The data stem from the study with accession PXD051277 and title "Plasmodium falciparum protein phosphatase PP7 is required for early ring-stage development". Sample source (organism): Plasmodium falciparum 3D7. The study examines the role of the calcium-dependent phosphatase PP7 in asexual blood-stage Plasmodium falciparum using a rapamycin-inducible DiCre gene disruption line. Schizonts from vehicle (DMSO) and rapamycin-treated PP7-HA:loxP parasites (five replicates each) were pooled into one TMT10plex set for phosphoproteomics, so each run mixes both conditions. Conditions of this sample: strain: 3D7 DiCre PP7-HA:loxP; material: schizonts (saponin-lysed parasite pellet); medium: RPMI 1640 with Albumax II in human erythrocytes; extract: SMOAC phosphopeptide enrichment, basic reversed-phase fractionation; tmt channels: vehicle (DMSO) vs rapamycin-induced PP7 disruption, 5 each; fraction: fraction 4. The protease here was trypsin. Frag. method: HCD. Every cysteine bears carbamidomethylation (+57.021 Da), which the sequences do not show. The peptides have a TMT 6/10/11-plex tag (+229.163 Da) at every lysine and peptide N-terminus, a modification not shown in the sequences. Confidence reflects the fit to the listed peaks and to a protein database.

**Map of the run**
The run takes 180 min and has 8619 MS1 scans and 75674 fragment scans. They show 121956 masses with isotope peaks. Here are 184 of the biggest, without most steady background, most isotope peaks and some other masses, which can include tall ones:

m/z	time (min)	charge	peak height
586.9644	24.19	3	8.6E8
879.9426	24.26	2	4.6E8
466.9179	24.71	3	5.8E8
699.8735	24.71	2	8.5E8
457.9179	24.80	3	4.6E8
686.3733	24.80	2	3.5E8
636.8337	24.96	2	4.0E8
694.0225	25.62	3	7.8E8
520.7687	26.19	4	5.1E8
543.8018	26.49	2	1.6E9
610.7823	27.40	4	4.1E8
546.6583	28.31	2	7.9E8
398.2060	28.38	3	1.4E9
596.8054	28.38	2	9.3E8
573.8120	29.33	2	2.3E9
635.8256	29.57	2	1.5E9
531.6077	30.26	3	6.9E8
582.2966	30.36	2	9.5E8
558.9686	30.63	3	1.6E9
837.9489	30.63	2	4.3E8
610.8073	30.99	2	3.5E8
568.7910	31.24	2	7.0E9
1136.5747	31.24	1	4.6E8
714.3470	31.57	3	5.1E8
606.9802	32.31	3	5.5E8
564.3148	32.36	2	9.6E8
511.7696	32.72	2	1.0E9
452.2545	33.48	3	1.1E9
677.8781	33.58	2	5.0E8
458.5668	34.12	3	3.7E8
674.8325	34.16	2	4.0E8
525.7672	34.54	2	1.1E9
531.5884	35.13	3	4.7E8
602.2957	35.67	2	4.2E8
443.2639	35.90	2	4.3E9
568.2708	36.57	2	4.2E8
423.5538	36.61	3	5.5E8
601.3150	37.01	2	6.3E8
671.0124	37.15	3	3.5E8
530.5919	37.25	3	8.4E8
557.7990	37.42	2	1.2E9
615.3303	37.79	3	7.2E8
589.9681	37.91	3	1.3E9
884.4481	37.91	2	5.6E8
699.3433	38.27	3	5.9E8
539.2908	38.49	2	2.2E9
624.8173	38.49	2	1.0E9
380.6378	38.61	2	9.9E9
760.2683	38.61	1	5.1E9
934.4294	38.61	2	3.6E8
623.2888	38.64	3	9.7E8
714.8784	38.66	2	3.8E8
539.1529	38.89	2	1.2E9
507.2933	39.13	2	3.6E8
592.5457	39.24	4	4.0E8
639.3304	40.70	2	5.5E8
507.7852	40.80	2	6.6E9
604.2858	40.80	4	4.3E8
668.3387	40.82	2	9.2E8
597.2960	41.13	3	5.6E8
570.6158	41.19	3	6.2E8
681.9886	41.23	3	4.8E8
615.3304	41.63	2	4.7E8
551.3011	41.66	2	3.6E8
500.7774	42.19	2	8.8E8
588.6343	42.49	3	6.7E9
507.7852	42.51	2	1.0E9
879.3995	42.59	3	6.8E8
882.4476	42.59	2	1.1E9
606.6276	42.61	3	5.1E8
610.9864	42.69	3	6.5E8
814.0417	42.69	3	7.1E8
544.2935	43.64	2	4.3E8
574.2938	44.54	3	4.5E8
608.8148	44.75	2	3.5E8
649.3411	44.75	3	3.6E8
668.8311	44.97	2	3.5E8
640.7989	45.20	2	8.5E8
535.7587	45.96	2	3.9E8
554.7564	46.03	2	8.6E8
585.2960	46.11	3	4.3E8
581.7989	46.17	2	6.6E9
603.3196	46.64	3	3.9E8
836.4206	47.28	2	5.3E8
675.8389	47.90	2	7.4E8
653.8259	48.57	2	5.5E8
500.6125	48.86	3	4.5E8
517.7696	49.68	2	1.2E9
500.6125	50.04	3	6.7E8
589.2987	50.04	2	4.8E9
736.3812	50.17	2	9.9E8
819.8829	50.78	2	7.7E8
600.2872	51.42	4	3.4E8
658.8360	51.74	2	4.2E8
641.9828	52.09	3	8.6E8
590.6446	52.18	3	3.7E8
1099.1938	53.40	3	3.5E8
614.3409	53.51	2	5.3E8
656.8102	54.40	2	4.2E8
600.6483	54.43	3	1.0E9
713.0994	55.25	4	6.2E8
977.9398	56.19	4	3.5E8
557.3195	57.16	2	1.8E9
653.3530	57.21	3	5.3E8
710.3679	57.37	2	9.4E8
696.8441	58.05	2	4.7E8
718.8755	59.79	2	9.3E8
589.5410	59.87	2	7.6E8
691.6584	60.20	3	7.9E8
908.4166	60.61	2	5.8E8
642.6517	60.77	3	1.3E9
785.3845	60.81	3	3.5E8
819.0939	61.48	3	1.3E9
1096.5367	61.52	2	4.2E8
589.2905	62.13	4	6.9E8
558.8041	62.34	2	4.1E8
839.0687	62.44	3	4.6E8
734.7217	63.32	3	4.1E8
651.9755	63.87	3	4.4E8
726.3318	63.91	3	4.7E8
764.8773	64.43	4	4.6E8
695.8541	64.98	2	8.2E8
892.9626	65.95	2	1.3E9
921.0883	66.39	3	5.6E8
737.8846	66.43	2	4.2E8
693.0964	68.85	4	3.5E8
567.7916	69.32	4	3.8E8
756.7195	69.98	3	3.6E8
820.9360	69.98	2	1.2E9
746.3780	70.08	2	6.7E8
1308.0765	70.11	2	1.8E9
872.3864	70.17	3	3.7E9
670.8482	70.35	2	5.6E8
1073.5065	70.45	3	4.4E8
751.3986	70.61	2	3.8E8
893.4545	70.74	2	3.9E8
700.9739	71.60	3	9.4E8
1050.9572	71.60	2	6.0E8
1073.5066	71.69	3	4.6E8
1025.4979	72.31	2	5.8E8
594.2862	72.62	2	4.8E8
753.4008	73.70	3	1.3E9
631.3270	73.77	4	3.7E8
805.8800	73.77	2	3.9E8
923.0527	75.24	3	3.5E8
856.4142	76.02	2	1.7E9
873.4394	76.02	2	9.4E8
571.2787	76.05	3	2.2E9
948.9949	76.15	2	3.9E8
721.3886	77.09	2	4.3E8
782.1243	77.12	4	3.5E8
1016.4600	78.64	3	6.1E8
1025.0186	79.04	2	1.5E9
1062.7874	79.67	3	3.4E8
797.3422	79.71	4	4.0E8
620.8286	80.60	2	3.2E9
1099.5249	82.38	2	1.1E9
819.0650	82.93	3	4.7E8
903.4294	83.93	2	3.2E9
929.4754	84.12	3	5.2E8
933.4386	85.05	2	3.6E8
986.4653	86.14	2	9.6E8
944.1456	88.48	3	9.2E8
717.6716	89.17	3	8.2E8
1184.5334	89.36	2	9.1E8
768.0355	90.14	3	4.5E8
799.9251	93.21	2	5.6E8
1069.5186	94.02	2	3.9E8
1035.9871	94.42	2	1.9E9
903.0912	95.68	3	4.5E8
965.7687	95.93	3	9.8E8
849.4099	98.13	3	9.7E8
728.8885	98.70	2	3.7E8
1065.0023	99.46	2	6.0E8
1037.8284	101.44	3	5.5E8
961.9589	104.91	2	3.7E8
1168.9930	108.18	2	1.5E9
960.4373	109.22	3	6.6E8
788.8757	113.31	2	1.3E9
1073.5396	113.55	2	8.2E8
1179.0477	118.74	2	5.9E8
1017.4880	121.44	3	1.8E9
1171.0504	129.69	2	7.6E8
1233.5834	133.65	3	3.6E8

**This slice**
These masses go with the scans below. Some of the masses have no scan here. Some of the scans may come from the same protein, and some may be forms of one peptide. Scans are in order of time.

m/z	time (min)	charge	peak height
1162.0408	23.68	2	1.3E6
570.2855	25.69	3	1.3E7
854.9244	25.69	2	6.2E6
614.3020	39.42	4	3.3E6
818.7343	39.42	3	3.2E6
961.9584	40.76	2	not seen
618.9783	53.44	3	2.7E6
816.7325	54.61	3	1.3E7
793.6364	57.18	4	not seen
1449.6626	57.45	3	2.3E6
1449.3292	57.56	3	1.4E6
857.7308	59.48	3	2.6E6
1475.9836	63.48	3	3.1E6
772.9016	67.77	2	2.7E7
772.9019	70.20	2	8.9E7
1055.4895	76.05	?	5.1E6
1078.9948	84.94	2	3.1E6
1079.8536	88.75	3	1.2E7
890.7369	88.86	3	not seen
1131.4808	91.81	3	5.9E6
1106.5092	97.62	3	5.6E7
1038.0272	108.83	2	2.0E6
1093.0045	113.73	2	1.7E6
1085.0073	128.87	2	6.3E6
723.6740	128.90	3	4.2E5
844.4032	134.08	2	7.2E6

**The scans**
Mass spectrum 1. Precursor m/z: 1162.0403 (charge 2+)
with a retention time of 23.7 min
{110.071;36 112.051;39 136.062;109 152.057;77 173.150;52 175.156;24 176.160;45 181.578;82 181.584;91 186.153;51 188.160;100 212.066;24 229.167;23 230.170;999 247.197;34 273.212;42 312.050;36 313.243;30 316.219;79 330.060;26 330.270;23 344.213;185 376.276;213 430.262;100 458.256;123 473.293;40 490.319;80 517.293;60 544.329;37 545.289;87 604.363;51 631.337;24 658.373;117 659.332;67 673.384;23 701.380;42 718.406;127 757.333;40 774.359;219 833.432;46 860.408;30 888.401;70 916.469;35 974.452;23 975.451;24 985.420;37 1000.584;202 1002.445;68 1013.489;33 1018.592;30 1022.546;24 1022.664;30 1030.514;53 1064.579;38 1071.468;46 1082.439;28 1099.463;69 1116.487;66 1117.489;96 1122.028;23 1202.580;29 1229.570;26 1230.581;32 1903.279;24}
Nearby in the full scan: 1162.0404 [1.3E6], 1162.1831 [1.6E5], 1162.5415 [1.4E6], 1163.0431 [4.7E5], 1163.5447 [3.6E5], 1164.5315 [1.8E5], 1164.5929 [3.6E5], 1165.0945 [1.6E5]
What each peak is: 230.170: tag ion; 316.219: a1; 344.213: b1; 376.276: y1; 430.262: a2; 458.256: b2; 473.293: y2-NH3; 490.319: y2; 517.293: a3; 545.289: b3; 604.363: y3; 631.337: a4; 659.332: b4; 701.380: y4-NH3; 718.406: y4; 757.333: b5-NH3; 774.359: b5; 833.432: y5; 860.408: a6; 888.401: b6; 916.469: y6-CH4SO; 974.452: a7; 975.451: a7 M+1; 985.420: b7-NH3; 1002.445: b7; 1030.514: y7-CH4SO; 1099.463: b8-NH3; 1116.487: b8; 1229.570: b9; 1230.581: b9 M+1
Call: NNSNDNNNINM(+15.99)DNNNK
Probability correct: 0.99
Other possibilities: none found
Protein: VPS13 domain-containing protein, putative (PF3D7_1346400, C0H5H6)

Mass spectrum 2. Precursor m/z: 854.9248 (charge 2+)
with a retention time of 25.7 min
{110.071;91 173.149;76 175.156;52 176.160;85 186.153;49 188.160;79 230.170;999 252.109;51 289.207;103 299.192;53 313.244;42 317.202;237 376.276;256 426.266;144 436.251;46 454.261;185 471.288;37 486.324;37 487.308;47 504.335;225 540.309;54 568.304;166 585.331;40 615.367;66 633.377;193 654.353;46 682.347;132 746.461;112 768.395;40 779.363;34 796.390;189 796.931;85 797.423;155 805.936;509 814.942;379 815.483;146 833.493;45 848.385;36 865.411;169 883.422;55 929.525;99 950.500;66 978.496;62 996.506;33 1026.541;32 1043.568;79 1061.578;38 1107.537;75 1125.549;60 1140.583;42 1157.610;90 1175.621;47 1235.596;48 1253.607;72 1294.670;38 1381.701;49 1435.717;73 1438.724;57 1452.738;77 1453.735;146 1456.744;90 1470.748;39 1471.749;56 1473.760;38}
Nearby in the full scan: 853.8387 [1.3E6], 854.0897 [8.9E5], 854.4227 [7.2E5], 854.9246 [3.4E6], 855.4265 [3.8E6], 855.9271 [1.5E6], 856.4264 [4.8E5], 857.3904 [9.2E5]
What each peak is: 110.071: imm. H; 230.170: tag ion; 252.109: internal-HN; 289.207: a1; 317.202: b1; 376.276: y1; 426.266: a2; 436.251: b2-H2O; 454.261: b2; 486.324: y2-H2O; 487.308: y2-NH3; 504.335: y2; 540.309: a3; 568.304: b3; 615.367: y3-H2O; 633.377: y3; 654.353: a4; 682.347: b4; 746.461: y4; 768.395: a5; 779.363: b5-NH3; 796.390: b5; 805.936: p-H3PO4++; 815.483: y5-H3PO4; 865.411: b6-H3PO4; 929.525: y6-H3PO4; 978.496: b7-H3PO4; 1043.568: y7-H3PO4; 1107.537: b8-H3PO4; 1157.610: y8-H3PO4; 1235.596: b9-H3PO4; 1294.670: y9-H3PO4
Call: SHNNNS(+79.97)IEQK
Probability correct: 0.99
Other possibilities: none found
Protein: VPS13 domain-containing protein, putative (PF3D7_1346400, C0H5H6)

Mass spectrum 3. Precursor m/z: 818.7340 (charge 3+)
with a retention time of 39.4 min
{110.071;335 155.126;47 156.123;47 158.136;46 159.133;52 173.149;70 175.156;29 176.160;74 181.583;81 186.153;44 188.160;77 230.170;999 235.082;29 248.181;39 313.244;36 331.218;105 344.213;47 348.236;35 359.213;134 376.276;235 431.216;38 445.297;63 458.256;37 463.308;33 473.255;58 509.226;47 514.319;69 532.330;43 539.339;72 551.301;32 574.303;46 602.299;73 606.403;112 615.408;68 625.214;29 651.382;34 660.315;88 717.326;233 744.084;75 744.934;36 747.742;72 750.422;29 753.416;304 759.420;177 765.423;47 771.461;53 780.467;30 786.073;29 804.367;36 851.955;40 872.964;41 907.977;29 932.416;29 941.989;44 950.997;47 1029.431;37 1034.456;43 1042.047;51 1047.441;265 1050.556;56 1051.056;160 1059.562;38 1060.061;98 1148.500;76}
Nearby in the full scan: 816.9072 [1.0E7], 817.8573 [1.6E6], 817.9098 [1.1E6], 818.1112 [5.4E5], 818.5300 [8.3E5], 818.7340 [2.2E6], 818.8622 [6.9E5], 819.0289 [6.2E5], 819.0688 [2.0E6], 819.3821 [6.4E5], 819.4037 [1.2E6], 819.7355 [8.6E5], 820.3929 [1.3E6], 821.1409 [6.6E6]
What each peak is: 230.170: tag ion; 331.218: a1; 359.213: b1; 376.276: y1; 445.297: y2-H3PO4; 473.255: b2; 574.303: a3; 602.299: b3; 717.326: b4; 786.073: p-H3PO4+++; 872.964: b11++; 932.416: b6; 1029.431: b7-H2O; 1047.441: b7
Call: ENEDTNDIAKRS(+79.97)S(+79.97)K
Probability correct: 0.85
Other possibilities: ENEDT(+79.97)NDIAKRS(+79.97)SK 0.10
Positional isomers that this scan does not fully resolve.
Protein: VPS13 domain-containing protein, putative (PF3D7_1346400, C0H5H6)

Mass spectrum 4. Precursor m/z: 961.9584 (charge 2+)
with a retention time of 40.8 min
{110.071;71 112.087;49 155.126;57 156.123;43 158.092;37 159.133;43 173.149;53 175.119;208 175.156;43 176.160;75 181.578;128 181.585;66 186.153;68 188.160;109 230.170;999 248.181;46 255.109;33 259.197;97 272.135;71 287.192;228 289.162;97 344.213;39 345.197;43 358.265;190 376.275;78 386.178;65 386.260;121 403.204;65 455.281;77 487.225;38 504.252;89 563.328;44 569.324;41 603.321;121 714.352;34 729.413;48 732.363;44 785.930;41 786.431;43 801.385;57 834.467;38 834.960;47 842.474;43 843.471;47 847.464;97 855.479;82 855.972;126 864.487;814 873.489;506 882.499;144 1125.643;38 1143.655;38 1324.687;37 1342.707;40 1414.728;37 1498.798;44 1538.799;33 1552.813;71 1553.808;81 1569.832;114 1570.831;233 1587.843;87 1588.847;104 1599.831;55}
What each peak is: 112.087: imm. R-NH3; 158.092: y1-NH3; 175.119: y1; 230.170: tag ion; 259.197: a1; 272.135: y2-NH3; 287.192: b1; 289.162: y2; 358.265: a2; 386.178: y3-NH3; 386.260: b2; 403.204: y3; 455.281: b3-H3PO4; 487.225: y4-NH3; 504.252: y4; 569.324: b4-H3PO4; 603.321: y5; 714.352: y6-H2O; 732.363: y6; 801.385: y7-H3PO4
Call: GVS(+79.97)NKS(+79.97)EVTNNR
Probability correct: 0.99
Other possibilities: none found
Protein: VPS13 domain-containing protein, putative (PF3D7_1346400, C0H5H6)

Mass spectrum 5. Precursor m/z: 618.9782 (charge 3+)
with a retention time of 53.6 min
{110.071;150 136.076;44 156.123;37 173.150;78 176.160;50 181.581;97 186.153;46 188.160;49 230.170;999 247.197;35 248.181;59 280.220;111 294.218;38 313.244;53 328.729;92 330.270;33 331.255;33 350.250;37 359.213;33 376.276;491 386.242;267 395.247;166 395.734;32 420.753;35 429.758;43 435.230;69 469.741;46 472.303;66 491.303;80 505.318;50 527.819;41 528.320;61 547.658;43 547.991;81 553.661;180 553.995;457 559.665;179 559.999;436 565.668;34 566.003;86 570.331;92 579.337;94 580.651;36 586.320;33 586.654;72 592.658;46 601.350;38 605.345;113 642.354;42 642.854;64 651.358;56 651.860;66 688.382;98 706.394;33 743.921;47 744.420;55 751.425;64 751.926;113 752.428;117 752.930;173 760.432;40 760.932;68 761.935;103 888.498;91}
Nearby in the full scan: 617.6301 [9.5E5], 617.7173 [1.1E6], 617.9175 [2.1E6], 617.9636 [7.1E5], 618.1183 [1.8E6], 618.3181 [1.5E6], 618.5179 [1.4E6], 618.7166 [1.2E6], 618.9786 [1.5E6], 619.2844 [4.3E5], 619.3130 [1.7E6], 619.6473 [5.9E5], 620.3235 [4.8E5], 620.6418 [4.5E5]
What each peak is: 230.170: tag ion; 294.218: b1++; 328.729: b2-H3PO4++; 376.276: y1; 386.242: b3-H3PO4++; 435.230: b3++; 469.741: b4-H3PO4++; 491.303: y2; 586.320: p-H3PO4+++; 605.345: y3; 688.382: y4-H2O; 706.394: y4; 888.498: y6-H3PO4
Call: KS(+79.97)DS(+79.97)LTNDK
Probability correct: 0.75
Other possibilities: KS(+79.97)DSLT(+79.97)NDK 0.20
Positional isomers that this scan does not fully resolve.
Protein: VPS13 domain-containing protein, putative (PF3D7_1346400, C0H5H6)

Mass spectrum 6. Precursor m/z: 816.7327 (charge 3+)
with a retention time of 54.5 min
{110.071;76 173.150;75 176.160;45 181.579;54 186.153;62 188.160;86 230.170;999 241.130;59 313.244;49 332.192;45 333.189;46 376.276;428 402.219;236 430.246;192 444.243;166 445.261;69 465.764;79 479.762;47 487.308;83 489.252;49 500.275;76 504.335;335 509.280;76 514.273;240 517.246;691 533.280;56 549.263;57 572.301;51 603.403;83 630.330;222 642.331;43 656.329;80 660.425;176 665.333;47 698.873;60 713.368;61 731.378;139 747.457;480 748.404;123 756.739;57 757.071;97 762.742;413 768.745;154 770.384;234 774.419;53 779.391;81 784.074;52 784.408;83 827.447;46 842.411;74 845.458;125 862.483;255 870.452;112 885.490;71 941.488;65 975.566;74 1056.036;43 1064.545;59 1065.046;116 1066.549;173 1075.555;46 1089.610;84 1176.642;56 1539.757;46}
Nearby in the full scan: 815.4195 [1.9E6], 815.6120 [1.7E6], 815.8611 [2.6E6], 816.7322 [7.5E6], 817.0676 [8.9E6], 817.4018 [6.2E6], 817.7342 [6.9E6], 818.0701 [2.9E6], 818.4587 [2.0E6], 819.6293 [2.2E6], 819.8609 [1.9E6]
What each peak is: 230.170: tag ion; 376.276: y1; 402.219: b2; 444.243: b6++; 479.762: b7++; 487.308: y2-NH3; 489.252: a3; 504.335: y2; 514.273: b8-H3PO4++; 517.246: b3; 603.403: y3; 630.330: b4; 660.425: y4; 713.368: b5-H2O; 731.378: b5; 747.457: y5; 784.074: p-H3PO4+++; 784.408: p-H3PO4+++ M+1; 845.458: y6-NH3; 862.483: y6; 870.452: b6-NH3; 941.488: b7-NH3; 975.566: y7; 1089.610: y8; 1176.642: y9
Call: GDDITRAS(+79.97)M(+15.99)SNIDSGVQK
Probability correct: 0.98
Other possibilities: none found
Protein: VPS13 domain-containing protein, putative (PF3D7_1346400, C0H5H6)

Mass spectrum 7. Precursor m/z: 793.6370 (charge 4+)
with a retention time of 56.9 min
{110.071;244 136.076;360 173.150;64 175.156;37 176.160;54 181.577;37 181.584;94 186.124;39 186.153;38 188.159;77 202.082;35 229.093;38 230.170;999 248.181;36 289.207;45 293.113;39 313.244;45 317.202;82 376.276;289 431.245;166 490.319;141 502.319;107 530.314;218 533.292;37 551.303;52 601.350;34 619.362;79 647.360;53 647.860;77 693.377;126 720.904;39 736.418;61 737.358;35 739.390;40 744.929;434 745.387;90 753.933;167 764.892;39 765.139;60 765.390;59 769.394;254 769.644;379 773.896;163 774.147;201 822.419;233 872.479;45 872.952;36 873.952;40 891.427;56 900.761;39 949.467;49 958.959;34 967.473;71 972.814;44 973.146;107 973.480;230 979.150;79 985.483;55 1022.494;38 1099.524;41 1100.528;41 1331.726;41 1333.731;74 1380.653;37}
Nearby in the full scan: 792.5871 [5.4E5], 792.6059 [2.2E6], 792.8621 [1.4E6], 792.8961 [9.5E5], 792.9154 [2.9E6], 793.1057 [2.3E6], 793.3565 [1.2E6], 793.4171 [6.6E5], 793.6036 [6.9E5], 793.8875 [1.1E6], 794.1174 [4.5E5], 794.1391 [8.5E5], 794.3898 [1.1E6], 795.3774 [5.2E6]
What each peak is: 136.076: imm. Y; 230.170: tag ion; 289.207: a1; 317.202: b1; 376.276: y1; 431.245: b2; 490.319: y2; 502.319: a3; 530.314: b3; 601.350: y3-H2O; 619.362: y3; 647.360: y8++; 647.860: y8++ M+1; 693.377: b4; 822.419: b5; 872.479: y5-NH3; 967.473: b6-H2O; 985.483: b6; 1099.524: b7; 1100.528: b7 M+1
Call: SNVYEYNNVERNS(+79.97)YQINRENK
Probability correct: 0.95
Other possibilities: none found
Protein: VPS13 domain-containing protein, putative (PF3D7_1346400, C0H5H6)

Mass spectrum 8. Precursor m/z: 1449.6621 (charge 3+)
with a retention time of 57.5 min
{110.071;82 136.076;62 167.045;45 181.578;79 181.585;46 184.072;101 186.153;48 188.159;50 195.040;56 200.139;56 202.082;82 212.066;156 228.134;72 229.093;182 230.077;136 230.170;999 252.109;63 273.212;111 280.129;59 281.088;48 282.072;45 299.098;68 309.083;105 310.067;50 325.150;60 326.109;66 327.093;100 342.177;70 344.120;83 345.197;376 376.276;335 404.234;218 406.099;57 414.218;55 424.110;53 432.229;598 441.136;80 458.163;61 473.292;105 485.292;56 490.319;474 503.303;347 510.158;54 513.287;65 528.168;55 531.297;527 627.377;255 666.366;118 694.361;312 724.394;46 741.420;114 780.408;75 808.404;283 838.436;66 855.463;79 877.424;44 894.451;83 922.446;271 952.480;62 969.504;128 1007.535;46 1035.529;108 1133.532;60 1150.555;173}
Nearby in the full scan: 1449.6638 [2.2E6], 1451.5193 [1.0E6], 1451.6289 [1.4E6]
What each peak is: 110.071: imm. H; 136.076: imm. Y; 184.072: internal-SN-H2O; 200.139: internal-NL-CO; 202.082: internal-SN; 228.134: internal-NL; 229.093: internal-NN; 230.077: internal-ND; 230.170: tag ion; 252.109: internal-NH; 342.177: internal-NNL; 344.120: internal-NDN; 345.197: b1; 376.276: y1; 404.234: a2; 414.218: b2-H2O; 432.229: b2; 458.163: internal-NDNN; 473.292: y2-NH3; 490.319: y2; 503.303: a3; 513.287: b3-H2O; 531.297: b3; 627.377: y3; 666.366: a4; 694.361: b4; 724.394: y4-NH3; 741.420: y4; 780.408: a5; 808.404: b5; 838.436: y5-NH3; 855.463: y5; 894.451: a6; 922.446: b6; 952.480: y6-NH3; 969.504: y6; 1007.535: a7; 1035.529: b7; 1133.532: b8-NH3; 1150.555: b8
Call: DSVYNNLDSNDNNINSNDNNINNNDNNLNNNHNK isolated at M+1
Probability correct: 0.70
Other possibilities: none found
Protein: VPS13 domain-containing protein, putative (PF3D7_1346400, C0H5H6), if the peptide is right

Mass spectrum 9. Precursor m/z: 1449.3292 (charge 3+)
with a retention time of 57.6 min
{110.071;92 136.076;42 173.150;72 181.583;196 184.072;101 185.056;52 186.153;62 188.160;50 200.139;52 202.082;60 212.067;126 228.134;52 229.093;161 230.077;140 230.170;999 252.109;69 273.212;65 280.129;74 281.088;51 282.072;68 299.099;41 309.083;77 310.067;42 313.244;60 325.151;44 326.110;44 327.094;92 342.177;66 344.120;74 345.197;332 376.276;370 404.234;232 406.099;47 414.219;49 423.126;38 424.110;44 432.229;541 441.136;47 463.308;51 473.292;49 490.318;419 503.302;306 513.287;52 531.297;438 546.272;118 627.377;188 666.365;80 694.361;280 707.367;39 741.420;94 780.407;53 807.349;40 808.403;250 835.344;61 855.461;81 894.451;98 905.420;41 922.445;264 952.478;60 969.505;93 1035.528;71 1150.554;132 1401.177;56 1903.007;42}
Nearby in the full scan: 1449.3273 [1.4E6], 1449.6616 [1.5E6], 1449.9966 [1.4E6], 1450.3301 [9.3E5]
What each peak is: 110.071: imm. H; 136.076: imm. Y; 184.072: internal-SN-H2O; 200.139: internal-NL-CO; 202.082: internal-SN; 228.134: internal-NL; 229.093: internal-NN; 230.077: internal-ND; 230.170: tag ion; 252.109: internal-NH; 342.177: internal-NNL; 344.120: internal-NDN; 345.197: b1; 376.276: y1; 404.234: a2; 414.219: b2-H2O; 432.229: b2; 473.292: y2-NH3; 490.318: y2; 503.302: a3; 513.287: b3-H2O; 531.297: b3; 627.377: y3; 666.365: a4; 694.361: b4; 741.420: y4; 780.407: a5; 808.403: b5; 855.461: y5; 894.451: a6; 905.420: b6-NH3; 922.445: b6; 952.478: y6-NH3; 969.505: y6; 1035.528: b7; 1150.554: b8
Call: DSVYNNLDSNDNNINSNDNNINNNDNNLNNNHNK
Probability correct: 0.90
Other possibilities: none found
Protein: VPS13 domain-containing protein, putative (PF3D7_1346400, C0H5H6)

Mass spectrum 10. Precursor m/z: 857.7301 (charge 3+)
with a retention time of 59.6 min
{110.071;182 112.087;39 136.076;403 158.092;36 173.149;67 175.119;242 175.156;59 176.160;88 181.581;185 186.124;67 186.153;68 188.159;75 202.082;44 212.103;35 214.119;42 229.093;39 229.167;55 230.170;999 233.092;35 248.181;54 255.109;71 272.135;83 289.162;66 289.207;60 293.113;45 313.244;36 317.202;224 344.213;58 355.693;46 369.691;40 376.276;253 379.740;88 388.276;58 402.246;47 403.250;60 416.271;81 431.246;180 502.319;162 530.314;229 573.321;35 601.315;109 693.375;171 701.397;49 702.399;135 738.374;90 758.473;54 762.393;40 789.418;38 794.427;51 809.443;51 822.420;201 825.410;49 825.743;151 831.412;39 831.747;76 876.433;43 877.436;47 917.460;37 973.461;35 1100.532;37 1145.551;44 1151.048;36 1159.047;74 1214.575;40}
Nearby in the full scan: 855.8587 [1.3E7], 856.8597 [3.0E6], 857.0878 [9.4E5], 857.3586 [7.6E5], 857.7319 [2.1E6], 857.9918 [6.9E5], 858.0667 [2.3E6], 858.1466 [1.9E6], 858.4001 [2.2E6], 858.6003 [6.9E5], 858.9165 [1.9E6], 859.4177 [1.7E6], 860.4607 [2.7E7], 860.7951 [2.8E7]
Compared with scan 7, this peptide measures about 600.35 Da lighter. Recurring here: that scan's b1, b2, b3, b4 and b5.
What each peak is: 112.087: imm. R-NH3; 136.076: imm. Y; 158.092: y1-NH3; 175.119: y1; 230.170: tag ion; 272.135: y2-NH3; 289.162: y2; 289.207: a1; 317.202: b1; 402.246: y3; 403.250: a2; 431.246: b2; 502.319: a3; 530.314: b3; 693.375: b4; 762.393: y6-H3PO4; 794.427: a5; 822.420: b5; 876.433: y7-H3PO4; 877.436: y7-H3PO4 M+1
Call: SNVYEYNNVERNS(+79.97)YQINR
Probability correct: 0.95
Other possibilities: none found
Protein: VPS13 domain-containing protein, putative (PF3D7_1346400, C0H5H6)

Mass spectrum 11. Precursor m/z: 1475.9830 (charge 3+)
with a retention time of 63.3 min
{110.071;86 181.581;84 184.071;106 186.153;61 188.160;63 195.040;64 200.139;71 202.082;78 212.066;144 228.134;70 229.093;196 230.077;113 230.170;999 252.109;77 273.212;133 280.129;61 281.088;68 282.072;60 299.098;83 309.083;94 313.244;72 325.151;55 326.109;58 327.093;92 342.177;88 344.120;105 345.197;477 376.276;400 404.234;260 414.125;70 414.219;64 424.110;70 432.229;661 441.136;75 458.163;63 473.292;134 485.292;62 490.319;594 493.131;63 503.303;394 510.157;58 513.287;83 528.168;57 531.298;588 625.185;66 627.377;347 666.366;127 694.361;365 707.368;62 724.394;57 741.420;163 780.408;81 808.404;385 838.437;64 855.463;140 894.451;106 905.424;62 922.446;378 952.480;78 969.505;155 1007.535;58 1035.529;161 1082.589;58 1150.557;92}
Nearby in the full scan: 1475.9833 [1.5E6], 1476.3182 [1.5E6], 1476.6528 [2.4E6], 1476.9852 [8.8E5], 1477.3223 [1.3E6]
Compared with scan 9, this peptide measures about 79.96 Da heavier. Recurring here: scan 9's b7, b8, y1, y2, y3, y4, y5 and y6.
What each peak is: 110.071: imm. H; 184.071: internal-NS-H2O; 200.139: internal-NL-CO; 202.082: internal-NS; 228.134: internal-NL; 229.093: internal-NN; 230.077: internal-ND; 230.170: tag ion; 252.109: internal-NH; 342.177: internal-NNL; 344.120: internal-NDN; 345.197: b1; 376.276: y1; 404.234: a2; 414.219: b2-H2O; 432.229: b2; 458.163: internal-NDNN; 473.292: y2-NH3; 490.319: y2; 503.303: a3; 510.157: internal-NLDS(+79.97); 513.287: b3-H2O; 531.298: b3; 627.377: y3; 666.366: a4; 694.361: b4; 724.394: y4-NH3; 741.420: y4; 780.408: a5; 808.404: b5; 838.437: y5-NH3; 855.463: y5; 894.451: a6; 905.424: b6-NH3; 922.446: b6; 952.480: y6-NH3; 969.505: y6; 1007.535: a7; 1035.529: b7; 1082.589: y7; 1150.557: b8
Call: DSVYNNLDS(+79.97)NDNNINSNDNNINNNDNNLNNNHNK
Probability correct: 0.65
Other possibilities: DSVYNNLDSNDNNINS(+79.97)NDNNINNNDNNLNNNHNK 0.25
Positional isomers that this scan does not fully resolve.
Protein: VPS13 domain-containing protein, putative (PF3D7_1346400, C0H5H6)

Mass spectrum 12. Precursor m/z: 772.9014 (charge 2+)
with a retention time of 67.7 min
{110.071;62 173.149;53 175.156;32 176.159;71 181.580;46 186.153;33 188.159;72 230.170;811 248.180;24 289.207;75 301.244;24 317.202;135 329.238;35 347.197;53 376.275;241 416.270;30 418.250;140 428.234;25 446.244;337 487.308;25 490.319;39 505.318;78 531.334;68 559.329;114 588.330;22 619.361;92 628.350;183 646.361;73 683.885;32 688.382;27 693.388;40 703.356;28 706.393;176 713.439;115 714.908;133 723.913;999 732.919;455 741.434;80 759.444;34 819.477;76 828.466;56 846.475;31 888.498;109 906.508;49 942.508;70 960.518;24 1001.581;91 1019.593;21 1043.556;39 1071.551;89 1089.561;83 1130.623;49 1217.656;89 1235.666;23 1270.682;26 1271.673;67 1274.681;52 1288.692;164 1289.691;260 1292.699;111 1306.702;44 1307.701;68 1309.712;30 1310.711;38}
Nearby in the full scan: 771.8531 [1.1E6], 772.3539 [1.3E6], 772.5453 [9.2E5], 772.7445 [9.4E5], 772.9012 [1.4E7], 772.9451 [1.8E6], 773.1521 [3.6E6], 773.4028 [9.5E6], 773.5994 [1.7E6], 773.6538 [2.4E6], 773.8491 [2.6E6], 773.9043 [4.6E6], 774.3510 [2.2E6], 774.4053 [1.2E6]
What each peak is: 230.170: tag ion; 289.207: a1; 317.202: b1; 376.275: y1; 418.250: a2; 428.234: b2-H2O; 446.244: b2; 487.308: y2-H2O; 505.318: y2; 531.334: a3; 559.329: b3; 619.361: y3; 628.350: b4-H3PO4; 688.382: y4-H2O; 706.393: y4; 723.913: p-H3PO4++; 741.434: b5-H3PO4; 819.477: y5; 828.466: b6-H3PO4; 888.498: y6-H3PO4; 942.508: b7-H3PO4; 1001.581: y7-H3PO4; 1071.551: b8-H3PO4; 1130.623: y8-H3PO4
Call: SELS(+79.97)LSNEK
Probability correct: 0.90
Other possibilities: SELSLS(+79.97)NEK 0.10
Positional isomers that this scan does not fully resolve.
Protein: VPS13 domain-containing protein, putative (PF3D7_1346400, C0H5H6)

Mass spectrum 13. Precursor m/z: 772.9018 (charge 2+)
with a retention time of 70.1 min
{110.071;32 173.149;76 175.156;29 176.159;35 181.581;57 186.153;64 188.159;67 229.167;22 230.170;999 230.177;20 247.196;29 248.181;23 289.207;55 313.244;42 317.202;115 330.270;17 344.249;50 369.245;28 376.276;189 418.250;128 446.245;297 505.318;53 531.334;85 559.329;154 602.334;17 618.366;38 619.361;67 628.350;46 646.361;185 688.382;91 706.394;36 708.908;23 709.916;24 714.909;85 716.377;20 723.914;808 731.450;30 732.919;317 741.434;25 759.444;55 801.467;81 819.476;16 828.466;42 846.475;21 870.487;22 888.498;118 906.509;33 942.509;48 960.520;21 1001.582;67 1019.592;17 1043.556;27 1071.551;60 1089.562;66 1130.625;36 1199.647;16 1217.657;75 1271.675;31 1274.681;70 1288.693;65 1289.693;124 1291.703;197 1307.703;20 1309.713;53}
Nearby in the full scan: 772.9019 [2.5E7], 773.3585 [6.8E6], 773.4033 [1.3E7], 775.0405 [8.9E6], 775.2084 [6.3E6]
Same precursor as scan 12, but 2 min later. A modification may sit on another residue here, which would move the fragments between the two sites. The peaks in common include that scan's b1, b2, b3, y1, y2 and y3.
What each peak is: 230.170: tag ion; 289.207: a1; 317.202: b1; 376.276: y1; 418.250: a2; 446.245: b2; 505.318: y2; 531.334: a3; 559.329: b3; 602.334: y3-NH3; 618.366: a4; 619.361: y3; 628.350: b4-H2O; 646.361: b4; 688.382: y4-H3PO4; 723.914: p-H3PO4++; 731.450: a5; 741.434: b5-H2O; 759.444: b5; 801.467: y5-H3PO4; 828.466: b6-H3PO4; 888.498: y6-H3PO4; 942.509: b7-H3PO4; 1001.582: y7-H3PO4; 1071.551: b8-H3PO4; 1130.625: y8-H3PO4
Call: SELSLS(+79.97)NEK
Probability correct: 0.98
Other possibilities: none found
Protein: VPS13 domain-containing protein, putative (PF3D7_1346400, C0H5H6)

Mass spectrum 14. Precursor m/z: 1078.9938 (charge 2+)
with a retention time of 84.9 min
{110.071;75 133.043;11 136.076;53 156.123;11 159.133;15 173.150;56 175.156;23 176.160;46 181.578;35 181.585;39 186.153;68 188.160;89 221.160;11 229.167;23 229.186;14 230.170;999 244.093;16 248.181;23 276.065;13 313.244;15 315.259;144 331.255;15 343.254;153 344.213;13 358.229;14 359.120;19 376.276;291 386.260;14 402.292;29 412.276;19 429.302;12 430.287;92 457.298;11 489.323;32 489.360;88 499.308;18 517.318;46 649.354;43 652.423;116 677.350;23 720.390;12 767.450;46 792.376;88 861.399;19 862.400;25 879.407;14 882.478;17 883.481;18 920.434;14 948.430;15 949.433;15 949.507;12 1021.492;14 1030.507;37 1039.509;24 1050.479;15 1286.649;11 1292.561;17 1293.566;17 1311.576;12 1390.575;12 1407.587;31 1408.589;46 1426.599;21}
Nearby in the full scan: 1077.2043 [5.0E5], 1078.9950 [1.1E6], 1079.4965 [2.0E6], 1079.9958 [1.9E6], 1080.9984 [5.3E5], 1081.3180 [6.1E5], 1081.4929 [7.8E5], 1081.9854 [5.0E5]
What each peak is: 133.043: imm. C(cam); 136.076: imm. Y; 230.170: tag ion; 244.093: internal-QD; 276.065: internal-CD; 315.259: a1; 343.254: b1; 359.120: internal-QDD; 376.276: y1; 402.292: a2; 412.276: b2-H2O; 430.287: b2; 489.323: a3; 489.360: y2; 499.308: b3-H2O; 517.318: b3; 649.354: a4; 652.423: y3; 677.350: b4; 767.450: y4; 792.376: b5; 861.399: b6-H2O; 879.407: b6; 882.478: y5; 883.481: y5 M+1; 948.430: b7-H3PO4; 949.433: b7-H3PO4 M+1; 1292.561: b10-H3PO4; 1293.566: b10-H3PO4 M+1; 1407.587: b11-H3PO4; 1408.589: b11-H3PO4 M+1
Call: LSSCDSS(+79.97)TQDDYLK
Probability correct: 0.70
Other possibilities: LSSCDSST(+79.97)QDDYLK 0.20; LSSCDS(+79.97)STQDDYLK 0.05
Positional isomers that this scan does not fully resolve.
Protein: VPS13 domain-containing protein, putative (PF3D7_1346400, C0H5H6)

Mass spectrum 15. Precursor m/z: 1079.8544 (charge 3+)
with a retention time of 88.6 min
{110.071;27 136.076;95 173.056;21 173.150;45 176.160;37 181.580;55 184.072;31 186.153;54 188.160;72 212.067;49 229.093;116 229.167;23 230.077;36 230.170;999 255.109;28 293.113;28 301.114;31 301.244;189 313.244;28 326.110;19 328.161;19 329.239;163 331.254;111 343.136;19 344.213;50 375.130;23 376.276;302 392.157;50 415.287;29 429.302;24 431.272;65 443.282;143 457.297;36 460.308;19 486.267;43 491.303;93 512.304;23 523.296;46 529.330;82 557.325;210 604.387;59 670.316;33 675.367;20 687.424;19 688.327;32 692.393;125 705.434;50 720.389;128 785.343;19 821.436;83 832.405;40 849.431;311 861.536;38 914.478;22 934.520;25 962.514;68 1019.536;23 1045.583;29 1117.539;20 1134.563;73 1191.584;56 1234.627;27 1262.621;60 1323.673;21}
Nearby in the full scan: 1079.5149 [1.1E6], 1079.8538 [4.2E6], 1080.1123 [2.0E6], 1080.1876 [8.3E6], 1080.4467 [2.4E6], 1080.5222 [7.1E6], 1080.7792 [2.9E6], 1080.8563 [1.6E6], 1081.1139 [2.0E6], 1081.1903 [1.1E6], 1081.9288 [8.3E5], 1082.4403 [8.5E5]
What each peak is: 136.076: imm. Y; 173.056: internal-GD; 229.093: internal-NN; 230.077: internal-GDG; 230.170: tag ion; 293.113: internal-YE; 301.114: internal-GDGA; 301.244: a1; 328.161: internal-NNV; 329.239: b1; 343.136: internal-NNN; 344.213: y4-H2O++; 376.276: y1; 392.157: internal-NNY; 415.287: a2; 431.272: y5++; 443.282: b2; 486.267: internal-DRTI; 491.303: y2; 523.296: y7-H3PO4++; 529.330: a3; 557.325: b3; 604.387: y3; 687.424: y4-H2O; 692.393: a4; 705.434: y4; 720.389: b4; 821.436: a5; 832.405: b5-NH3; 849.431: b5; 861.536: y5; 934.520: a6; 962.514: b6; 1019.536: b7; 1045.583: y7-H3PO4; 1117.539: b8-NH3; 1134.563: b8; 1191.584: b9; 1234.627: a10; 1262.621: b10; 1323.673: y9-H3PO4
Call: VNNYEIGDGAINNNVYDS(+79.97)DRTIDK
Probability correct: 0.98
Other possibilities: none found
Protein: VPS13 domain-containing protein, putative (PF3D7_1346400, C0H5H6)

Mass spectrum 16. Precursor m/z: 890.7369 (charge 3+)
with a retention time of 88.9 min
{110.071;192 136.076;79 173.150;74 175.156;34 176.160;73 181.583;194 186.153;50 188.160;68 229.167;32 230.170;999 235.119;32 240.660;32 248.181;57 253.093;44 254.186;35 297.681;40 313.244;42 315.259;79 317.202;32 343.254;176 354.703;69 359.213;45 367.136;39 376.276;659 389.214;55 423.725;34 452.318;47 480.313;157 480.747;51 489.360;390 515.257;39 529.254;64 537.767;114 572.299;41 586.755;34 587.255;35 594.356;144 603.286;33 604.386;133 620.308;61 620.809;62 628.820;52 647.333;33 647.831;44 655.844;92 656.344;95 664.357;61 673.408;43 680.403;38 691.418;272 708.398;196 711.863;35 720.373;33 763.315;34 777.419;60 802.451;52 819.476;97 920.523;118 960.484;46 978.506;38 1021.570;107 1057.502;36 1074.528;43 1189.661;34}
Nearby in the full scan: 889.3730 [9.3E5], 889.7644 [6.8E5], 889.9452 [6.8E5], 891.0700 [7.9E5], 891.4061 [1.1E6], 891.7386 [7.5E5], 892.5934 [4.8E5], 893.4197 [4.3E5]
What each peak is: 110.071: imm. H; 230.170: tag ion; 240.660: b2++; 297.681: b3++; 315.259: a1; 343.254: b1; 354.703: b4++; 376.276: y1; 389.214: b5-H3PO4++; 452.318: a2; 480.313: b2; 489.360: y2; 586.755: b8-H3PO4++; 587.255: b8-H3PO4++ M+1; 594.356: b3; 604.386: y3; 673.408: y4-H2O; 680.403: a4; 691.418: y4; 708.398: b4; 777.419: b5-H3PO4; 802.451: y5-NH3; 819.476: y5; 920.523: y6; 1021.570: y7; 1189.661: y9-H3PO4
Call: LHNNS(+79.97)S(+79.97)NNIS(+79.97)VTTQSDIK
Probability correct: 0.95
Other possibilities: none found
Protein: VPS13 domain-containing protein, putative (PF3D7_1346400, C0H5H6)

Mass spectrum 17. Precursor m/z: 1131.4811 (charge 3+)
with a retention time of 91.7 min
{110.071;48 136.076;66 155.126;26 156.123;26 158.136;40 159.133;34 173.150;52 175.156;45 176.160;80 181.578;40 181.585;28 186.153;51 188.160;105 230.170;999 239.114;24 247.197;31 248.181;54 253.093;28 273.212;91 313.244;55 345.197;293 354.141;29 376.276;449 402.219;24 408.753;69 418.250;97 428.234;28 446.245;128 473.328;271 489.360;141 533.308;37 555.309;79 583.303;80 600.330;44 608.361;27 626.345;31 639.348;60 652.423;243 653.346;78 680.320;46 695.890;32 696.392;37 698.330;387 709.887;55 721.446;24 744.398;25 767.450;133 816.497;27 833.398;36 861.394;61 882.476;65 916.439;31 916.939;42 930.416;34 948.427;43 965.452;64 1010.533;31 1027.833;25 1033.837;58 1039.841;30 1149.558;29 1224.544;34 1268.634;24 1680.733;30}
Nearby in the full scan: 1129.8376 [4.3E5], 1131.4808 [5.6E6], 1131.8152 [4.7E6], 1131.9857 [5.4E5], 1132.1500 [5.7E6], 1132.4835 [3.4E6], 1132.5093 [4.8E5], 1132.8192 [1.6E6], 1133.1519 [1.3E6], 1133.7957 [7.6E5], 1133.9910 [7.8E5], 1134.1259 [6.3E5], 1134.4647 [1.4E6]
What each peak is: 110.071: imm. H; 136.076: imm. Y; 230.170: tag ion; 239.114: internal-TH; 253.093: internal-HD; 345.197: b1; 354.141: internal-THD; 376.276: y1; 418.250: a2; 428.234: b2-H2O; 446.245: b2; 489.360: y2; 555.309: a3; 583.303: b3; 608.361: internal-YSK; 652.423: y3; 653.346: b7++; 680.320: b4-H2O; 698.330: b4; 709.887: b8++; 721.446: internal-YSKL; 744.398: b9-H3PO4++; 767.450: y4; 833.398: a5; 861.394: b5; 882.476: y5; 930.416: b6-H2O; 948.427: b6; 1010.533: y6
Call: DTHDYSKLS(+79.97)SCDS(+79.97)S(+79.97)TQDDYLK
Probability correct: 0.25
Other possibilities: DTHDYSKLS(+79.97)S(+79.97)CDS(+79.97)STQDDYLK 0.20; DTHDYSKLS(+79.97)S(+79.97)CDSS(+79.97)TQDDYLK 0.15; DTHDYSKLS(+79.97)SCDS(+79.97)ST(+79.97)QDDYLK 0.15
Positional isomers that this scan does not fully resolve.
Protein: VPS13 domain-containing protein, putative (PF3D7_1346400, C0H5H6), if the peptide is right

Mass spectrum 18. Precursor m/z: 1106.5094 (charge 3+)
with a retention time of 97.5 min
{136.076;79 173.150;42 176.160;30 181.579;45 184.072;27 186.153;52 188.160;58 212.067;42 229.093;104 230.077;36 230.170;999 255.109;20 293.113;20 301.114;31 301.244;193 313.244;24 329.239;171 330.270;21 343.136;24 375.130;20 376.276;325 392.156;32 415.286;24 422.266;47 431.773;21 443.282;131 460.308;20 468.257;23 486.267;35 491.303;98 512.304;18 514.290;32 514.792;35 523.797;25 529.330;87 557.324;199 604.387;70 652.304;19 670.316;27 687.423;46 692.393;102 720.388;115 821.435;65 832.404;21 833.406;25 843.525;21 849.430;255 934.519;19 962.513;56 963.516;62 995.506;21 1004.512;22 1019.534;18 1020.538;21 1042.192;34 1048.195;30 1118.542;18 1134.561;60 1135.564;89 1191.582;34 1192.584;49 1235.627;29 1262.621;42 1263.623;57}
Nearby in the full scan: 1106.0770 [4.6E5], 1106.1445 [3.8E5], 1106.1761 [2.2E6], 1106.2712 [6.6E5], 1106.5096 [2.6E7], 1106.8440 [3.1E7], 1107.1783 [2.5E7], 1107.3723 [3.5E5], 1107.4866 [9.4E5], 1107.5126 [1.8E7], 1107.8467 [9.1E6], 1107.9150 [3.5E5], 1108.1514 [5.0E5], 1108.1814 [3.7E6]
Against scan 15, this peptide measures about 79.97 Da heavier. The peaks in common include that scan's b6, b7, b8, b9, b10, y1, y2 and y3.
What each peak is: 136.076: imm. Y; 229.093: internal-NN; 230.077: internal-GDG; 230.170: tag ion; 293.113: internal-YE; 301.114: internal-GDGA; 301.244: a1; 329.239: b1; 343.136: internal-NNN; 376.276: y1; 392.156: internal-NNY; 415.286: a2; 422.266: y5-H3PO4++; 443.282: b2; 491.303: y2; 529.330: a3; 557.324: b3; 604.387: y3; 687.423: y4-H3PO4; 692.393: a4; 720.388: b4; 821.435: a5; 832.404: b5-NH3; 843.525: y5-H3PO4; 849.430: b5; 934.519: a6; 962.513: b6; 963.516: b6 M+1; 1019.534: b7; 1020.538: b7 M+1; 1134.561: b8; 1191.582: b9; 1192.584: b9 M+1; 1262.621: b10; 1263.623: b10 M+1
Call: VNNYEIGDGAINNNVY(+79.97)DSDRT(+79.97)IDK
Probability correct: 0.60
Other possibilities: VNNYEIGDGAINNNVYDS(+79.97)DRT(+79.97)IDK 0.35
Positional isomers that this scan does not fully resolve.
Protein: VPS13 domain-containing protein, putative (PF3D7_1346400, C0H5H6)

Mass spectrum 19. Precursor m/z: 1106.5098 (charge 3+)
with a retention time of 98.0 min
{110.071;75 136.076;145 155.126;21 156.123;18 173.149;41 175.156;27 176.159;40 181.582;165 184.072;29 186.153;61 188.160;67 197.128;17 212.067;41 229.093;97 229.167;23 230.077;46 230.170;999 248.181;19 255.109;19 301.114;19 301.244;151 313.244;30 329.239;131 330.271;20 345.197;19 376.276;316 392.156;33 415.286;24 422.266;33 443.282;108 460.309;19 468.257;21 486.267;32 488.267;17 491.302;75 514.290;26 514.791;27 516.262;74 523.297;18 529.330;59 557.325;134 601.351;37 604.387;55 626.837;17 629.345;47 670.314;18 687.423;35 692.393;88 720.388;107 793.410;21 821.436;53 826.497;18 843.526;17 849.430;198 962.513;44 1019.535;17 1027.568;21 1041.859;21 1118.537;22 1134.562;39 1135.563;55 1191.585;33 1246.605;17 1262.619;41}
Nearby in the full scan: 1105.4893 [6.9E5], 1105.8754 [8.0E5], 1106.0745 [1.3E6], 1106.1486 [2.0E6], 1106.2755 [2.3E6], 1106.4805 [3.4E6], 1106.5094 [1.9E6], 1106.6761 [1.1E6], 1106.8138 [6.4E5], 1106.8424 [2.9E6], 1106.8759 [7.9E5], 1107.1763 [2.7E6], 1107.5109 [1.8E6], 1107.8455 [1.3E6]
Relative to scan 15, this peptide measures about 79.97 Da heavier. Recurring here: scan 15's b6, b7, b8, b9, b10, y1, y2 and y3.
What each peak is: 136.076: imm. Y; 229.093: internal-NN; 230.077: internal-GDG; 230.170: tag ion; 301.114: internal-GDGA; 301.244: a1; 329.239: b1; 376.276: y1; 392.156: internal-NNY; 415.286: a2; 422.266: y5-H3PO4++; 443.282: b2; 491.302: y2; 523.297: y7-H3PO4++; 529.330: a3; 557.325: b3; 604.387: y3; 687.423: y4-H3PO4; 692.393: a4; 720.388: b4; 821.436: a5; 843.526: y5-H3PO4; 849.430: b5; 962.513: b6; 1019.535: b7; 1134.562: b8; 1191.585: b9; 1262.619: b10
Call: VNNYEIGDGAINNNVY(+79.97)DSDRT(+79.97)IDK
Probability correct: 0.85
Other possibilities: VNNYEIGDGAINNNVYDS(+79.97)DRT(+79.97)IDK 0.10
Positional isomers that this scan does not fully resolve.
Protein: VPS13 domain-containing protein, putative (PF3D7_1346400, C0H5H6)

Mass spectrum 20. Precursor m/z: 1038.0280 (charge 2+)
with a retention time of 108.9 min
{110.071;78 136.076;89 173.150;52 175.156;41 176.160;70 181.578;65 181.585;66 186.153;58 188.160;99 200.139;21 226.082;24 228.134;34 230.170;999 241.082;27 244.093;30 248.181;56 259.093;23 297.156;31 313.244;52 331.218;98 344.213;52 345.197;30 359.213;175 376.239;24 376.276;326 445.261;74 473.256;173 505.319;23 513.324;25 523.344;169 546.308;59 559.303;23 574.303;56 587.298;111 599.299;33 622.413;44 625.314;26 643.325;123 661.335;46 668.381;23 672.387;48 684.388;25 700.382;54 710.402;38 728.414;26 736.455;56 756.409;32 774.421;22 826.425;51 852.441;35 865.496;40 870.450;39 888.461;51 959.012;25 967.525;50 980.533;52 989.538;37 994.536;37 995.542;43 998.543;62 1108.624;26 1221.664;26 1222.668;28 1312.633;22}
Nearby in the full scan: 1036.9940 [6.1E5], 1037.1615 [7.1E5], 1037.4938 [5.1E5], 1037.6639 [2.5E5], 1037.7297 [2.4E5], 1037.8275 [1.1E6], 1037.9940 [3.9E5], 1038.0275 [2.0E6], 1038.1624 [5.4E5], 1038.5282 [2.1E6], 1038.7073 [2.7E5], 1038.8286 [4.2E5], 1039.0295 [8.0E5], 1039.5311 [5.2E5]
What each peak is: 230.170: tag ion; 331.218: a1; 359.213: b1; 376.276: y1; 445.261: a2; 473.256: b2; 523.344: y2; 546.308: a3; 574.303: b3; 622.413: y3; 643.325: b4-H3PO4; 736.455: y4; 756.409: b5-H3PO4; 865.496: y5; 870.450: b6-H3PO4; 994.536: y6; 995.542: y6 M+1; 1221.664: y8; 1222.668: y8 M+1
Call: ENTS(+79.97)INIEENVFK
Probability correct: 0.98
Other possibilities: none found
Protein: VPS13 domain-containing protein, putative (PF3D7_1346400, C0H5H6)

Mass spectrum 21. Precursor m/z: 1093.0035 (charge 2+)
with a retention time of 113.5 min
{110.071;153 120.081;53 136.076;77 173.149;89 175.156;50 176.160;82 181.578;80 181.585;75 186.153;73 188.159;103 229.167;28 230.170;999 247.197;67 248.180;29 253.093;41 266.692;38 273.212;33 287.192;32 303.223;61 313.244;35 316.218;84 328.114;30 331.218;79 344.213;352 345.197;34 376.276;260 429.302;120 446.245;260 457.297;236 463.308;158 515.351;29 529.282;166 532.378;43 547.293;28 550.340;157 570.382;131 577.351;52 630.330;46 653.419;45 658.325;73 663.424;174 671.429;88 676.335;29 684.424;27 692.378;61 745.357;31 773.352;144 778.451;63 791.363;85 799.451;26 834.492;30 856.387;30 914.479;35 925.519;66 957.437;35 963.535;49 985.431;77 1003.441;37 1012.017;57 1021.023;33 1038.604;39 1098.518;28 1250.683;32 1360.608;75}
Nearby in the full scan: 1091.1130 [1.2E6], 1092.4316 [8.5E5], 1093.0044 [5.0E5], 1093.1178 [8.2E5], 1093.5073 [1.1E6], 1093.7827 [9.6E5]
What each peak is: 120.081: imm. F; 230.170: tag ion; 303.223: a1; 331.218: b1; 376.276: y1; 446.245: b2; 463.308: y2; 529.282: b3-H3PO4; 550.340: y3; 658.325: b4-H3PO4; 663.424: y4; 773.352: b5-H3PO4; 778.451: y5; 925.519: y6; 1038.604: y7; 1250.683: y9-CH4SO
Call: TDT(+79.97)EDM(+15.99)EIFDISSK
Probability correct: 0.99
Other possibilities: none found
Protein: VPS13 domain-containing protein, putative (PF3D7_1346400, C0H5H6)

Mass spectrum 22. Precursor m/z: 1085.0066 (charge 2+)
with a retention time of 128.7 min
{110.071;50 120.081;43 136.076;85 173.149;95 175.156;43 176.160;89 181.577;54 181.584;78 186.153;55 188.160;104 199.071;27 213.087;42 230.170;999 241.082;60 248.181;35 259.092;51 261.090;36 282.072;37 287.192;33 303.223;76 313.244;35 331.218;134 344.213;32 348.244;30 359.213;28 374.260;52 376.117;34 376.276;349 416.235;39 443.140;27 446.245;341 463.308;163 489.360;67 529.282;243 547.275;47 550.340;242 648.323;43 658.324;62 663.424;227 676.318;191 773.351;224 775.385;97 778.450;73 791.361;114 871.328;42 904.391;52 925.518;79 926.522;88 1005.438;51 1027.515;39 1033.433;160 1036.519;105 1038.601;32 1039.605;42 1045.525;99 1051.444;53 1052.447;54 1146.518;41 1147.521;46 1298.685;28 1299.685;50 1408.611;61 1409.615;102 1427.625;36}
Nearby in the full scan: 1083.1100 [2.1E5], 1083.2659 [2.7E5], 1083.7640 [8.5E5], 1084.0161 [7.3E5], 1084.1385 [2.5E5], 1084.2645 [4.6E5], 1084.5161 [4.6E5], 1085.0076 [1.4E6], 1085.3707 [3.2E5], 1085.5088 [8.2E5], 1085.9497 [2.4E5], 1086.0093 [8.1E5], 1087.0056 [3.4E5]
Compared with scan 21, the neutral mass is about 15.99 Da lighter. Shared peaks include scan 21's b2, y1, y2, y3, y4, y5, y6 and y7.
What each peak is: 120.081: imm. F; 230.170: tag ion; 261.090: internal-ME; 303.223: a1; 331.218: b1; 376.117: internal-EDM; 376.276: y1; 446.245: b2; 463.308: y2; 529.282: b3-H3PO4; 550.340: y3; 658.324: b4-H3PO4; 663.424: y4; 773.351: b5-H3PO4; 778.450: y5; 871.328: b5; 904.391: b6-H3PO4; 925.518: y6; 926.522: y6 M+1; 1033.433: b7-H3PO4; 1038.601: y7; 1146.518: b8-H3PO4; 1147.521: b8-H3PO4 M+1; 1298.685: y9; 1408.611: b10-H3PO4; 1409.615: b10-H3PO4 M+1
Call: TDT(+79.97)EDMEIFDISSK
Probability correct: 0.99
Other possibilities: none found
Protein: VPS13 domain-containing protein, putative (PF3D7_1346400, C0H5H6)

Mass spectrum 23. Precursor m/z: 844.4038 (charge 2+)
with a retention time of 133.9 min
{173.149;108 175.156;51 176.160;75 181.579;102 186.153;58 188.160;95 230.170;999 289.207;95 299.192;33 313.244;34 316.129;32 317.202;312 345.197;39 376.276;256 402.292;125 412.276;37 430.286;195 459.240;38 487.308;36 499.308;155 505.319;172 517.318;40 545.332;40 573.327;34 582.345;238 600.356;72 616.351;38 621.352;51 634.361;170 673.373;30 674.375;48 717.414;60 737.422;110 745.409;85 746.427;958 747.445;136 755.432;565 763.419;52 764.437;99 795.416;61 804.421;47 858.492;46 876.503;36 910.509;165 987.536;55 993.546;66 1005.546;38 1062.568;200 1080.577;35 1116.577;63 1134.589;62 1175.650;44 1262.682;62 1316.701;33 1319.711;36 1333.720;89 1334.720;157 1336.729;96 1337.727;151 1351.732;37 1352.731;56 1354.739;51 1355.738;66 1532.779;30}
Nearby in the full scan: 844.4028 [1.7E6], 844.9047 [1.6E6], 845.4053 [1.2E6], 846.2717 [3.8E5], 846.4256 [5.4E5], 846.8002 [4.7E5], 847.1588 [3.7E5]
What each peak is: 230.170: tag ion; 289.207: a1; 317.202: b1; 376.276: y1; 402.292: a2; 412.276: b2-H2O; 430.286: b2; 487.308: y2-H2O; 499.308: b3-H3PO4; 505.319: y2; 616.351: y3-H2O; 634.361: y3; 747.445: y4; 795.416: p-H3PO4++; 910.509: y5; 993.546: y6-H3PO4
Call: SLS(+79.97)T(+79.97)YLEEK
Probability correct: 0.75
Other possibilities: SLST(+79.97)Y(+79.97)LEEK 0.20
Positional isomers that this scan does not fully resolve.
Protein: VPS13 domain-containing protein, putative (PF3D7_1346400, C0H5H6)

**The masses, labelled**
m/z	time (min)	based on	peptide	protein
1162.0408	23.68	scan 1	NNSNDNNNINM(+15.99)DNNNK	VPS13 domain-containing protein, putative (C0H5H6)
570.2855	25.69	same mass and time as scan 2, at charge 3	SHNNNS(+79.97)IEQK	VPS13 domain-containing protein, putative (C0H5H6)
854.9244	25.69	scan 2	SHNNNS(+79.97)IEQK	VPS13 domain-containing protein, putative (C0H5H6)
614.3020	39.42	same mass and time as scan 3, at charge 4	ENEDTNDIAKRS(+79.97)S(+79.97)K (site uncertain)	VPS13 domain-containing protein, putative (C0H5H6)
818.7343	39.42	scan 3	ENEDTNDIAKRS(+79.97)S(+79.97)K (site uncertain)	VPS13 domain-containing protein, putative (C0H5H6)
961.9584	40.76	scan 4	GVS(+79.97)NKS(+79.97)EVTNNR	VPS13 domain-containing protein, putative (C0H5H6)
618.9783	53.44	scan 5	KS(+79.97)DS(+79.97)LTNDK (site uncertain)	VPS13 domain-containing protein, putative (C0H5H6)
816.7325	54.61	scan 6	GDDITRAS(+79.97)M(+15.99)SNIDSGVQK	VPS13 domain-containing protein, putative (C0H5H6)
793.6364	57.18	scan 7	SNVYEYNNVERNS(+79.97)YQINRENK	VPS13 domain-containing protein, putative (C0H5H6)
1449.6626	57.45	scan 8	DSVYNNLDSNDNNINSNDNNINNNDNNLNNNHNK isolated at M+1 (uncertain)	VPS13 domain-containing protein, putative (C0H5H6), if the peptide is right
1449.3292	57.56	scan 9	DSVYNNLDSNDNNINSNDNNINNNDNNLNNNHNK	VPS13 domain-containing protein, putative (C0H5H6)
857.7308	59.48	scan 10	SNVYEYNNVERNS(+79.97)YQINR	VPS13 domain-containing protein, putative (C0H5H6)
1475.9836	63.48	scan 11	DSVYNNLDS(+79.97)NDNNINSNDNNINNNDNNLNNNHNK (site uncertain)	VPS13 domain-containing protein, putative (C0H5H6)
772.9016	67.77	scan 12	SELS(+79.97)LSNEK (site uncertain)	VPS13 domain-containing protein, putative (C0H5H6)
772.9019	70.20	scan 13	SELSLS(+79.97)NEK	VPS13 domain-containing protein, putative (C0H5H6)
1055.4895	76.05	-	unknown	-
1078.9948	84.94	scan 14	LSSCDSS(+79.97)TQDDYLK (site uncertain)	VPS13 domain-containing protein, putative (C0H5H6)
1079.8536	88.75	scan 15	VNNYEIGDGAINNNVYDS(+79.97)DRTIDK	VPS13 domain-containing protein, putative (C0H5H6)
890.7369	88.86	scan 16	LHNNS(+79.97)S(+79.97)NNIS(+79.97)VTTQSDIK	VPS13 domain-containing protein, putative (C0H5H6)
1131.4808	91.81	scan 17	DTHDYSKLS(+79.97)SCDS(+79.97)S(+79.97)TQDDYLK (only a guess)	VPS13 domain-containing protein, putative (C0H5H6), if the peptide is right
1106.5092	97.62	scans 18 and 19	VNNYEIGDGAINNNVY(+79.97)DSDRT(+79.97)IDK (site uncertain)	VPS13 domain-containing protein, putative (C0H5H6)
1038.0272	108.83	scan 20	ENTS(+79.97)INIEENVFK	VPS13 domain-containing protein, putative (C0H5H6)
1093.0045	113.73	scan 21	TDT(+79.97)EDM(+15.99)EIFDISSK	VPS13 domain-containing protein, putative (C0H5H6)
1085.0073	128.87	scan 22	TDT(+79.97)EDMEIFDISSK	VPS13 domain-containing protein, putative (C0H5H6)
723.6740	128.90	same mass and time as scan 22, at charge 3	TDT(+79.97)EDMEIFDISSK	VPS13 domain-containing protein, putative (C0H5H6)
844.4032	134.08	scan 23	SLS(+79.97)T(+79.97)YLEEK (site uncertain)	VPS13 domain-containing protein, putative (C0H5H6)

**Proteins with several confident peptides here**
- Scans 1, 2, 3, 4, 5, 6, 7, 9, 10, 11, 12, 13, 14, 15, 16, 18, 19, 20, 21, 22 and 23: 16 peptides of VPS13 domain-containing protein, putative (PF3D7_1346400, C0H5H6). These scans cover residues 266-274, 281-294, 297-330, 395-408, 689-700, 1280-1297, 1409-1427, 2092-2105, 2415-2438, 2456-2464, 2590-2610, 2636-2653, 2825-2837 and 3021-3036 of its 5988 residues. Scans 8 and 17 may belong here too.